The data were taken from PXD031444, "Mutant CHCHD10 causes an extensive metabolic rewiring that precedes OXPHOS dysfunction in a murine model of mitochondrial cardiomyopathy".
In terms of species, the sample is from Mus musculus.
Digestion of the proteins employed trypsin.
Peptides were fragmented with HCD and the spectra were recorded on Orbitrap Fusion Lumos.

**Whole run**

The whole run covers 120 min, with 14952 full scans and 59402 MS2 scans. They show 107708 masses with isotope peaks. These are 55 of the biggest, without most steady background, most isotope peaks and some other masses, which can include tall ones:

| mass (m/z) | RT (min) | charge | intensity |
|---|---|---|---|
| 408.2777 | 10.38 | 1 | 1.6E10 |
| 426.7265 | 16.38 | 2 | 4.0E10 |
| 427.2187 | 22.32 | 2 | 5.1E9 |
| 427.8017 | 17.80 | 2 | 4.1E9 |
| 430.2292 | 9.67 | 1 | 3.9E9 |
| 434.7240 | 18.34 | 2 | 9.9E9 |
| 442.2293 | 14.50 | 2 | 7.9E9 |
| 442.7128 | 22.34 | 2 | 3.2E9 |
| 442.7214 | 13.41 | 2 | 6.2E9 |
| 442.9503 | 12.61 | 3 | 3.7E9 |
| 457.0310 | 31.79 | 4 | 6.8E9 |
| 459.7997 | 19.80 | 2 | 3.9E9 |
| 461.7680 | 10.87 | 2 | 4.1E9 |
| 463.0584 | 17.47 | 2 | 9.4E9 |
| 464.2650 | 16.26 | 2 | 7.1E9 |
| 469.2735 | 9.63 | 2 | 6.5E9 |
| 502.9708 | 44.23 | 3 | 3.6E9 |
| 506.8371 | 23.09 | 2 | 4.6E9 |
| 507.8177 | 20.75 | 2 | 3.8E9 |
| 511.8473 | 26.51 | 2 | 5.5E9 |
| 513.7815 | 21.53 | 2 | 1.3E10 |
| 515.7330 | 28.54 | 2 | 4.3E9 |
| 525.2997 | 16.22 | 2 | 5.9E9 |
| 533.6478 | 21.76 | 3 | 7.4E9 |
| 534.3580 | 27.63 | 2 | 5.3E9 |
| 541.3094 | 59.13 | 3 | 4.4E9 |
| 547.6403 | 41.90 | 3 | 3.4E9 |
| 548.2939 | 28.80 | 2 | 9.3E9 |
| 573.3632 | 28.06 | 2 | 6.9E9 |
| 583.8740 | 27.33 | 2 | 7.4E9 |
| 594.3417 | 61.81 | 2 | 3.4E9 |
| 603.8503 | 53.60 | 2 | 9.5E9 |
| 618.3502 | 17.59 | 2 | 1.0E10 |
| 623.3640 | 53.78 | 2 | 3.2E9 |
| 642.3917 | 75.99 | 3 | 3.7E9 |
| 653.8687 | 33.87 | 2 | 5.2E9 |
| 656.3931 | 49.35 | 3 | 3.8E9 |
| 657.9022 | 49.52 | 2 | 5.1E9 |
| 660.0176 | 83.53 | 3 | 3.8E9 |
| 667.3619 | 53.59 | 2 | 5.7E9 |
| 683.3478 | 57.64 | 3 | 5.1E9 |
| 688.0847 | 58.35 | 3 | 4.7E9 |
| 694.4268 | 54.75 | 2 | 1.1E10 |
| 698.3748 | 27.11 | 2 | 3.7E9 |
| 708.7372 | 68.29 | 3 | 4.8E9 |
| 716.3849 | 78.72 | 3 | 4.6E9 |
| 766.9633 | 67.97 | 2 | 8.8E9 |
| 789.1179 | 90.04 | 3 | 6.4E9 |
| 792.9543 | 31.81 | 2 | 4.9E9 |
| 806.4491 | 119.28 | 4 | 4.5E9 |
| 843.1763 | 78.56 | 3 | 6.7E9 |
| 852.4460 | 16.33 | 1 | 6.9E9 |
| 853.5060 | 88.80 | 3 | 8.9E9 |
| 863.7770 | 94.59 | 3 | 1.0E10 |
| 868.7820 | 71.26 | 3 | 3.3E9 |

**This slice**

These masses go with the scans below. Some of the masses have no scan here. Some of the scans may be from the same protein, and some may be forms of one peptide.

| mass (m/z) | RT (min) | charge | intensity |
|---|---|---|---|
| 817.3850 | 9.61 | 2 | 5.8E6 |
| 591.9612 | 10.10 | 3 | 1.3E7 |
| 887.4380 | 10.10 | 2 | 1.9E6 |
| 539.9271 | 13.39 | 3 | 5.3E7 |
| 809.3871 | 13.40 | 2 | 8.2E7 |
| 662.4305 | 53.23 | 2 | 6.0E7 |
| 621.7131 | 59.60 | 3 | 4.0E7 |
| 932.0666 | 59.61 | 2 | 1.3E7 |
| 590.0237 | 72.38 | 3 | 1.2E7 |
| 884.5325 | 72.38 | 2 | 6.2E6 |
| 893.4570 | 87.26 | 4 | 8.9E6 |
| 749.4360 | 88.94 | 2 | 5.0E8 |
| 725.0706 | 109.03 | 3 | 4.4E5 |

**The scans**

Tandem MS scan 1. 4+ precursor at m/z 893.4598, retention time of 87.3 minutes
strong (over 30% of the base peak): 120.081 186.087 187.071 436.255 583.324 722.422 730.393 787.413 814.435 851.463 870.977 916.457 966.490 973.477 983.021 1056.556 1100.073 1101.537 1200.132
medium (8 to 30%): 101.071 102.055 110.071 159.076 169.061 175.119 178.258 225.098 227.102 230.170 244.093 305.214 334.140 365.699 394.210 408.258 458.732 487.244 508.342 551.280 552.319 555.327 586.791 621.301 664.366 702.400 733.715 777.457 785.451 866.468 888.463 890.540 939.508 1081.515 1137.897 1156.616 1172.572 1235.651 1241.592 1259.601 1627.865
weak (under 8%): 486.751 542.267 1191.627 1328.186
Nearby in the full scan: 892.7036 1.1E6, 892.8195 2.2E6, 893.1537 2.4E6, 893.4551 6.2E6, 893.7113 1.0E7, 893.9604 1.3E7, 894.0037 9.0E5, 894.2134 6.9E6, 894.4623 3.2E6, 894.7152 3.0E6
Interpreted peaks:
  175.119 y1 +R
  552.319 y4 +YTL
  722.422 y6 +GL
  851.463 y7 +E
  966.490 y8 +D
  1081.515 y9 +D
  1627.865 y11 +NK(+304.21)
  814.435 y11 2+
  870.977 y12 2+ +L
  939.508 y13 2+ +H
  983.021 y14 2+ +S
  1056.556 y15 2+ +F
  1100.073 y16 2+ +S
  733.715 y16 3+
  1156.616 y17 2+ +L
  1200.132 y18 2+ +S
  1235.651 y19 2+ +A
  1328.186 y21 2+ +GQ
  436.255 b1 +(+304.21)-M
  583.324 b2 +F
  730.393 b3 +F
  787.413 b4 +G
  916.457 b5 +E
  973.477 b6 +G
  1101.537 b7 +Q
  1172.572 b8 +A
  1259.601 b9 +S
  1191.627 y18-NH3 2+
  1241.592 b9-H2O
  408.258 a1
  555.327 a2
  702.400 a3
  888.463 a5
  159.076 AS internal
  169.061 GE-H2O internal
  186.087 GQ internal
  187.071 GE internal
  225.098 SH internal
  244.093 GEG internal
  334.140 FGE internal
  101.071 imm. Q
  102.055 imm. E
  110.071 imm. H
  120.081 imm. F
  305.214 intact tag
Peptide: (+304.21)-MFFGEGQASLSFSHLNK(+304.21)DDEGLYTLR
Assignment confidence: secure, 99%

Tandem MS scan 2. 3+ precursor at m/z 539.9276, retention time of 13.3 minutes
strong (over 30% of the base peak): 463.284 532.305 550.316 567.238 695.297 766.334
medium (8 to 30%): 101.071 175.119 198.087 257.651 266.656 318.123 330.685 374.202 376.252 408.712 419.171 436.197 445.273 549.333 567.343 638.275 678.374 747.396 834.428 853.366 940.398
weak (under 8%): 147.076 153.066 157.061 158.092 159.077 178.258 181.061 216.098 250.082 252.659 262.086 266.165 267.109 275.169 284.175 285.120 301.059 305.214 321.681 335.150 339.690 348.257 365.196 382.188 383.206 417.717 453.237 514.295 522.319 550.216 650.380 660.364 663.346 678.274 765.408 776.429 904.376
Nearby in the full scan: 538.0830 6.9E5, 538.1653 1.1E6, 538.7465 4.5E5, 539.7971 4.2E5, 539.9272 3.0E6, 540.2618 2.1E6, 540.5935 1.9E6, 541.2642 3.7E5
Interpreted peaks:
  175.119 y1 +R
  335.150 y2 +C(+57.02)
  436.197 y3 +T
  567.238 y4 +M
  638.275 y5 +A
  695.297 y6 +G
  766.334 y7 +A
  853.366 y8 +S
  940.398 y9 +S
  376.252 b1 +(+304.21)-A
  463.284 b2 +S
  550.316 b3 +S
  678.374 b4 +Q
  765.408 b5 +S
  158.092 y1-NH3
  318.123 y2-NH3
  419.171 y3-NH3
  550.216 y4-NH3
  678.274 y6-NH3
  445.273 b2-H2O
  532.305 b3-H2O
  660.364 b4-H2O
  747.396 b5-H2O
  834.428 b6-H2O
  348.257 a1
  522.319 a3
  650.380 a4
  159.077 SA internal
  198.087 SQ-H2O internal
  216.098 SQ internal
  262.086 TC(+57.02) internal
  101.071 imm. Q
  305.214 intact tag
Peptide: (+304.21)-ASSQSSAGAMTC(+57.02)R
Assignment confidence: secure, 99%

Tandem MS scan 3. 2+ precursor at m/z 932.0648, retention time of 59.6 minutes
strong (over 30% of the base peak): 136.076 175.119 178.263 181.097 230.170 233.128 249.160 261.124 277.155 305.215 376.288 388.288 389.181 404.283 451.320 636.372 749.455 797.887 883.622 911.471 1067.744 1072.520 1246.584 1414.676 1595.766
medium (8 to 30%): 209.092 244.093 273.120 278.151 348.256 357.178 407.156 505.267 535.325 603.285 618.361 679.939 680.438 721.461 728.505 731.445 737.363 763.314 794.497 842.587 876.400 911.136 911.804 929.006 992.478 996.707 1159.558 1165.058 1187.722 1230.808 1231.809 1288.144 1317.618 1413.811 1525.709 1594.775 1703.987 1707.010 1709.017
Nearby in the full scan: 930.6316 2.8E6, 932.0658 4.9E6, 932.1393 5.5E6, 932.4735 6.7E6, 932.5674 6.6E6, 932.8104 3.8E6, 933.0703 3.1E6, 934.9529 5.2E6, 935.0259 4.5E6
Interpreted peaks:
  451.320 y1 +K(+304.21)
  883.622 y2 +K(+304.21)
  996.707 y3 +L
  1067.744 y4 +A
  1230.808 y5 +Y
  679.939 y6 2+ +Q
  277.155 b2 +YL
  505.267 b4 +LD
  249.160 a2
  357.178 LDQ internal
  407.156 DQY internal
  136.076 imm. Y
  305.215 intact tag
  680.438 y6 2+ isotope
  1231.809 y5 isotope
Peptide: YLLDQYALK(+304.21)K(+304.21)
Assignment confidence: secure, 99%

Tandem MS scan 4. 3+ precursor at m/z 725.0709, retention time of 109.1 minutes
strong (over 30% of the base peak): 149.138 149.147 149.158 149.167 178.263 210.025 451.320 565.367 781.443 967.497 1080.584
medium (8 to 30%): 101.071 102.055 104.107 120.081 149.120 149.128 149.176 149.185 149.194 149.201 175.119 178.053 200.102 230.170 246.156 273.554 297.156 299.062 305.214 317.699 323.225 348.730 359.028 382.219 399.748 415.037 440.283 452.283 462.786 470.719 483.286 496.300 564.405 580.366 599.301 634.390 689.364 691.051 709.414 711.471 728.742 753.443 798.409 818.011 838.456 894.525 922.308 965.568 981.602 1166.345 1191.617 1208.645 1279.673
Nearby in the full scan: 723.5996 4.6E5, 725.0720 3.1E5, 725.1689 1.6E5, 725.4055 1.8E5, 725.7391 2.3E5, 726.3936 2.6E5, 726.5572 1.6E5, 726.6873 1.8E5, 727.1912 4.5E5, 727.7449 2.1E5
Interpreted peaks:
  175.119 y1 +R
  246.156 y2 +A
  496.300 y4 +HL
  709.414 y6 +NV
  838.456 y7 +E
  967.497 y8 +E
  1080.584 y9 +L
  1208.645 y10 +Q
  1279.673 y11 +A
  452.283 b1 +(+304.21)-F
  565.367 b2 +L
  781.443 b4 +SE
  894.525 b5 +L
  965.568 b6 +A
  1191.617 y10-NH3
  634.390 b3-H2O
  753.443 a4
  101.071 imm. Q
  102.055 imm. E
  120.081 imm. F
  305.214 intact tag
Peptide: (+304.21)-FLSELAQLEENVHLAR
Assignment confidence: secure, 99%

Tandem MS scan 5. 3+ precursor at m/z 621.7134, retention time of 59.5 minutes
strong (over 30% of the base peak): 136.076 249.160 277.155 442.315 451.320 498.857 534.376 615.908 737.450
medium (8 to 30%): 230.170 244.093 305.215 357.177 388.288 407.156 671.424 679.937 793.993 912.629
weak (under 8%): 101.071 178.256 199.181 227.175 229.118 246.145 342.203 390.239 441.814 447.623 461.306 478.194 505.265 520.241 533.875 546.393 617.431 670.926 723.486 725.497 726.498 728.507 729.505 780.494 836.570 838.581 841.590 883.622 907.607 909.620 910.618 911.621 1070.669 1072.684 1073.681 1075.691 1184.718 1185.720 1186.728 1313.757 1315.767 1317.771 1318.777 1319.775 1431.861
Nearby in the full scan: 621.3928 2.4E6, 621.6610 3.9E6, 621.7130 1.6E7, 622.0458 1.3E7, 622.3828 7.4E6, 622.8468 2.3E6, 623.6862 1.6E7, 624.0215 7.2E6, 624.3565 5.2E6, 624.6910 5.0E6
The same neutral mass as scan 3, at another charge and at about the same time. The peaks in common include that scan's b2, b4, y1, y2 and y6 2+.
Interpreted peaks:
  451.320 y1 +K(+304.21)
  883.622 y2 +K(+304.21)
  442.315 y2 2+
  498.857 y3 2+ +L
  534.376 y4 2+ +A
  615.908 y5 2+ +Y
  679.937 y6 2+ +Q
  737.450 y7 2+ +D
  793.993 y8 2+ +L
  277.155 b2 +YL
  390.239 b3 +L
  505.265 b4 +D
  671.424 y6-NH3 2+
  249.160 a2
  199.181 LL-CO internal
  227.175 LL internal
  229.118 LD internal
  244.093 DQ internal
  342.203 LLD internal
  357.177 LDQ internal
  407.156 DQY internal
  478.194 DQYA internal
  520.241 LDQY internal
  546.393 LK(+304.21) internal
  617.431 ALK(+304.21) internal
  780.494 YALK(+304.21) internal
  101.071 imm. Q
  136.076 imm. Y
  305.215 intact tag
Peptide: YLLDQYALK(+304.21)K(+304.21)
Assignment confidence: secure, 99%

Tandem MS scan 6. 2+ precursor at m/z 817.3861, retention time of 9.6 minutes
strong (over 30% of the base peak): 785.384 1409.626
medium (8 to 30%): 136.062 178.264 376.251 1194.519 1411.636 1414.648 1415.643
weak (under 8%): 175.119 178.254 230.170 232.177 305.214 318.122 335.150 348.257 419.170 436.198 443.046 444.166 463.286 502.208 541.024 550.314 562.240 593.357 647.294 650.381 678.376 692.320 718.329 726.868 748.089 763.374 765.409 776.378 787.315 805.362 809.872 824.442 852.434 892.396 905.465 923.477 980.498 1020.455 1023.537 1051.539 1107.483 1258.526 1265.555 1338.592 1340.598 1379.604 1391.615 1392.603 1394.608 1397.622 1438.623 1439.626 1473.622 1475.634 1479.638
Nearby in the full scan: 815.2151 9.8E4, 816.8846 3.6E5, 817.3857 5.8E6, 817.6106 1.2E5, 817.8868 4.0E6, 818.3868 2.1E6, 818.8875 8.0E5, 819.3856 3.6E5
Compared with scan 2, the neutral mass is about 16.00 Da heavier. Shared peaks include that scan's b1, b2, b3, b4, b5, y1, y2 and y3.
Interpreted peaks:
  175.119 y1 +R
  335.150 y2 +C(+57.02)
  436.198 y3 +T
  1258.526 y12
  376.251 b1 +(+304.21)-A
  463.286 b2 +S
  550.314 b3 +S
  678.376 b4 +Q
  765.409 b5 +S
  852.434 b6 +S
  923.477 b7 +A
  980.498 b8 +G
  1051.539 b9 +A
  318.122 y2-NH3
  419.170 y3-NH3
  647.294 y6-CH4SO
  718.329 y7-CH4SO
  805.362 y8-CH4SO
  892.396 y9-CH4SO
  1020.455 y10-CH4SO
  1107.483 y11-CH4SO
  1194.519 y12-CH4SO
  905.465 b7-H2O
  348.257 a1
  650.381 a4
  824.442 a6
  1023.537 a9
  785.384 p-CH4SO 2+
  305.214 intact tag
Peptide: (+304.21)-ASSQSSAGAM(+15.99)TC(+57.02)R
Assignment confidence: secure, 99%

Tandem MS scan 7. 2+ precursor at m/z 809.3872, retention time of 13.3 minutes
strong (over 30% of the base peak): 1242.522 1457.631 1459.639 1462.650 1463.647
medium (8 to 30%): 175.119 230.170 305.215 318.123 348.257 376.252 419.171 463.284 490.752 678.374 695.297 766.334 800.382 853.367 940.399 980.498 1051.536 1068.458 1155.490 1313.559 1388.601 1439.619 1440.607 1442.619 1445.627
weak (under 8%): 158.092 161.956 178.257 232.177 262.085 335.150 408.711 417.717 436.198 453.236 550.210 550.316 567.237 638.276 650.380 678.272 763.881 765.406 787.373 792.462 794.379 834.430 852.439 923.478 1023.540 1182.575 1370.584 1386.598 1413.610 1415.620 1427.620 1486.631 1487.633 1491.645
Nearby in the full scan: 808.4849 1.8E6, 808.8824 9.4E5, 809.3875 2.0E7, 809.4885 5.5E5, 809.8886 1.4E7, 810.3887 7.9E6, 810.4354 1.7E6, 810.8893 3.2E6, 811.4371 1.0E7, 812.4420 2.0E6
Same neutral mass as scan 2, at another charge and at about the same time. The peaks in common include scan 2's y2, y3, y4, y5, y6, y7, y8 and y9.
Interpreted peaks:
  175.119 y1 +R
  335.150 y2 +C(+57.02)
  436.198 y3 +T
  567.237 y4 +M
  638.276 y5 +A
  695.297 y6 +G
  766.334 y7 +A
  853.367 y8 +S
  940.399 y9 +S
  1068.458 y10 +Q
  1155.490 y11 +S
  1242.522 y12 +S
  376.252 b1 +(+304.21)-A
  463.284 b2 +S
  550.316 b3 +S
  678.374 b4 +Q
  765.406 b5 +S
  852.439 b6 +S
  923.478 b7 +A
  980.498 b8 +G
  1051.536 b9 +A
  1182.575 b10 +M
  158.092 y1-NH3
  318.123 y2-NH3
  419.171 y3-NH3
  550.210 y4-NH3
  678.272 y6-NH3
  834.430 b6-H2O
  348.257 a1
  650.380 a4
  1023.540 a9
  800.382 p-H2O 2+
  262.085 TC(+57.02) internal
  305.215 intact tag
Peptide: (+304.21)-ASSQSSAGAMTC(+57.02)R
Assignment confidence: secure, 99%

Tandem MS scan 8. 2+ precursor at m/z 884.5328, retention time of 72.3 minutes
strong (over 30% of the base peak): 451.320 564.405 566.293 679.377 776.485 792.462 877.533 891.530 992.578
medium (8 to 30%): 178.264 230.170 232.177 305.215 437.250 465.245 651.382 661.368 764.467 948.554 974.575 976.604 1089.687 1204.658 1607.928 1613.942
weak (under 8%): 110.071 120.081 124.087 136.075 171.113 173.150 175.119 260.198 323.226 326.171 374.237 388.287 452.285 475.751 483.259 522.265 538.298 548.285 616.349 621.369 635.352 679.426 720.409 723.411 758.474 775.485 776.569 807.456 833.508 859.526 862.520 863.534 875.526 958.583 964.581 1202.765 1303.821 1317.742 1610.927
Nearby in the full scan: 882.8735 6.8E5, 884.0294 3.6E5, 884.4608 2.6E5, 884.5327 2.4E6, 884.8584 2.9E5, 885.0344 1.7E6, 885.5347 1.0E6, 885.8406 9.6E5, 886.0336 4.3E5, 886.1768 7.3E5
Interpreted peaks:
  451.320 y1 +K(+304.21)
  564.405 y2 +L
  679.426 y3 +D
  776.485 y4 +P
  877.533 y5 +T
  976.604 y6 +V
  1089.687 y7 +L
  1202.765 y8 +L
  1303.821 y9 +T
  465.245 b1 +(+304.21)-C(+57.02)
  566.293 b2 +T
  679.377 b3 +L
  792.462 b4 +L
  891.530 b5 +V
  992.578 b6 +T
  1204.658 b8 +PD
  1317.742 b9 +L
  758.474 y4-H2O
  859.526 y5-H2O
  958.583 y6-H2O
  548.285 b2-H2O
  661.368 b3-H2O
  974.575 b6-H2O
  437.250 a1
  538.298 a2
  651.382 a3
  764.467 a4
  863.534 a5
  964.581 a6
  875.526 p-H2O 2+
  326.171 PDL internal
  305.215 intact tag
Peptide: (+304.21)-C(+57.02)TLLVTPDLK(+304.21)
Assignment confidence: secure, 99%

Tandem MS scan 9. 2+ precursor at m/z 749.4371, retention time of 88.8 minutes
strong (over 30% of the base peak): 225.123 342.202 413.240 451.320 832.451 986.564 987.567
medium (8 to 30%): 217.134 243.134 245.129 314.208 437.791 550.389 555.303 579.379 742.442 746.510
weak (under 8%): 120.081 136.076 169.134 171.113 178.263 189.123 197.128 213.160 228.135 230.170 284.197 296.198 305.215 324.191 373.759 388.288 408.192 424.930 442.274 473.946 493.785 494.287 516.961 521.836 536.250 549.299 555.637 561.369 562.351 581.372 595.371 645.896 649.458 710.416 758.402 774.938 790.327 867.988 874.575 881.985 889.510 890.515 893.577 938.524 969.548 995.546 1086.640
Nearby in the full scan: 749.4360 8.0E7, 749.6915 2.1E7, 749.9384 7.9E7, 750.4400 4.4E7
Interpreted peaks:
  451.320 y1 +K(+304.21)
  579.379 y2 +Q
  742.442 y3 +Y
  889.510 y4 +F
  986.564 y5 +P
  493.785 y5 2+
  243.134 b2 +(+42.01)-SL
  342.202 b3 +V
  413.240 b4 +A
  561.369 y2-H2O
  562.351 y2-NH3
  225.123 b2-H2O
  324.191 b3-H2O
  314.208 a3
  169.134 VP-CO internal
  171.113 VA internal
  197.128 VP internal
  213.160 LV internal
  217.134 PF-CO internal
  245.129 PF internal
  284.197 LVA internal
  408.192 PFY internal
  536.250 PFYQ internal
  120.081 imm. F
  136.076 imm. Y
  305.215 intact tag
  494.287 y5 2+ isotope
  890.515 y4 isotope
Peptide: (+42.01)-SLVAVPFYQK(+304.21)
Assignment confidence: secure, 99%

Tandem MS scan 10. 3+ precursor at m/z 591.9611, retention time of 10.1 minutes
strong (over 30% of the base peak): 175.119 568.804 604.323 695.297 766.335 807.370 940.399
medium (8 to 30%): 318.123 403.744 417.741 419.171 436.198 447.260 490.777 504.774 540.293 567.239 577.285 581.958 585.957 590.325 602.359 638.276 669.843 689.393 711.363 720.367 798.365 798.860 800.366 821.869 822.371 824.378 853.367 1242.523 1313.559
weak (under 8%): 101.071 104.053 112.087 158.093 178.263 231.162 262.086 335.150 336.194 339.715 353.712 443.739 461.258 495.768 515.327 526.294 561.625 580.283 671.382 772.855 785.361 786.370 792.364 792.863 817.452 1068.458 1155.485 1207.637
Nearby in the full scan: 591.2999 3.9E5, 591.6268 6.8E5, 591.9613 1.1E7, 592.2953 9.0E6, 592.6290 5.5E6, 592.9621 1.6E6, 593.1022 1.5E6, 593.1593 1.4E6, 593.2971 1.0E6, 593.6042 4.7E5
Relative to scan 2, this peptide measures about 156.10 Da heavier. Shared peaks include that scan's y2, y3, y4, y5, y6, y7, y8 and y9.
Interpreted peaks:
  175.119 y1 +R
  335.150 y2 +C(+57.02)
  436.198 y3 +T
  567.239 y4 +M
  638.276 y5 +A
  695.297 y6 +G
  766.335 y7 +A
  853.367 y8 +S
  940.399 y9 +S
  1068.458 y10 +Q
  1155.485 y11 +S
  1242.523 y12 +S
  1313.559 y13 +A
  231.162 b1 2+ +(+304.21)-R
  353.712 b4 2+ +ASS
  417.741 b5 2+ +Q
  461.258 b6 2+ +S
  504.774 b7 2+ +S
  540.293 b8 2+ +A
  568.804 b9 2+ +G
  1207.637 b10 +A
  604.323 b10 2+
  669.843 b11 2+ +M
  720.367 b12 2+ +T
  158.093 y1-NH3
  318.123 y2-NH3
  419.171 y3-NH3
  515.327 b2-NH3
  602.359 b3-NH3
  689.393 b4-NH3
  817.452 b5-NH3
  495.768 b7-H2O 2+
  711.363 b12-H2O 2+
  585.957 p-H2O 3+
  262.086 TC(+57.02) internal
  101.071 imm. Q
  104.053 imm. M
  112.087 imm. R-NH3
Peptide: (+304.21)-RASSQSSAGAMTC(+57.02)R
Assignment confidence: secure, 99%

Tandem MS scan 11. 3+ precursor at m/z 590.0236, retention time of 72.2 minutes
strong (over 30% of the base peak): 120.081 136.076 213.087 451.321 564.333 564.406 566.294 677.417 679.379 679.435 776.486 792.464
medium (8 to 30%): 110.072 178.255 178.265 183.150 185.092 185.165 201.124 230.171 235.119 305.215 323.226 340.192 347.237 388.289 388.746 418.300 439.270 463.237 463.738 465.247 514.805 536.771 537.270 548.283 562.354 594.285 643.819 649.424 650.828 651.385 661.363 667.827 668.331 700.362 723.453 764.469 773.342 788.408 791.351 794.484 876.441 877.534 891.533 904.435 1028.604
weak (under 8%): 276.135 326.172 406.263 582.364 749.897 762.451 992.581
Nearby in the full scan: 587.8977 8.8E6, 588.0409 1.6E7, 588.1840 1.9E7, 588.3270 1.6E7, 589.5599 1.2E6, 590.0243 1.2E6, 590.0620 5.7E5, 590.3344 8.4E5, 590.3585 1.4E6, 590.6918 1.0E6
The same neutral mass as scan 8, in a different charge state and at about the same time. Shared peaks include scan 8's b4, b5, b6, y1, y2, y3, y4 and y5.
Interpreted peaks:
  451.321 y1 +K(+304.21)
  564.406 y2 +L
  679.435 y3 +D
  776.486 y4 +P
  388.746 y4 2+
  877.534 y5 +T
  439.270 y5 2+
  465.247 b1 +(+304.21)-C(+57.02)
  566.294 b2 +T
  679.379 b3 +L
  792.464 b4 +L
  891.533 b5 +V
  992.581 b6 +T
  548.283 b2-H2O
  661.363 b3-H2O
  651.385 a3
  764.469 a4
  185.092 PD-CO internal
  201.124 VT internal
  213.087 PD internal
  326.172 PDL internal
  305.215 intact tag
Peptide: (+304.21)-C(+57.02)TLLVTPDLK(+304.21)
Assignment confidence: secure, 99%

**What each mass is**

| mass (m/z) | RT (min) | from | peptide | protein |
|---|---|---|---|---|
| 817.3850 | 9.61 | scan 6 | (+304.21)-ASSQSSAGAM(+15.99)TC(+57.02)R | Myom2 |
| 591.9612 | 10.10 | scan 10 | (+304.21)-RASSQSSAGAMTC(+57.02)R | Myom2 |
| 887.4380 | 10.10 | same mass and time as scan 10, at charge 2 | (+304.21)-RASSQSSAGAMTC(+57.02)R | Myom2 |
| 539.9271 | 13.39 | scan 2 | (+304.21)-ASSQSSAGAMTC(+57.02)R | Myom2 |
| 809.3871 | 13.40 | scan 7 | (+304.21)-ASSQSSAGAMTC(+57.02)R | Myom2 |
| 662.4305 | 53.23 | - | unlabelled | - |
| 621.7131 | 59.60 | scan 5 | YLLDQYALK(+304.21)K(+304.21) | Myom2 |
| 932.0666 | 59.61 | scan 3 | YLLDQYALK(+304.21)K(+304.21) | Myom2 |
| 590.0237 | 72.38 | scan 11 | (+304.21)-C(+57.02)TLLVTPDLK(+304.21) | Myom2 |
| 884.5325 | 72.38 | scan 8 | (+304.21)-C(+57.02)TLLVTPDLK(+304.21) | Myom2 |
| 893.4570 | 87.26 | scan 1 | (+304.21)-MFFGEGQASLSFSHLNK(+304.21)DDEGLYTLR | Myom2 |
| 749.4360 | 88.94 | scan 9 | (+42.01)-SLVAVPFYQK(+304.21) | Myom2 |
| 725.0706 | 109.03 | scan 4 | (+304.21)-FLSELAQLEENVHLAR | Myom2 |

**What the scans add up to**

- Scans 1, 2, 3, 4, 5, 6, 7, 8, 9, 10 and 11: 7 peptides of Myomesin 2 (Myom2, Q14BI5). These scans cover residues 2-11, 27-36, 56-69, 104-119, 299-308 and 331-356 of its 1463 residues.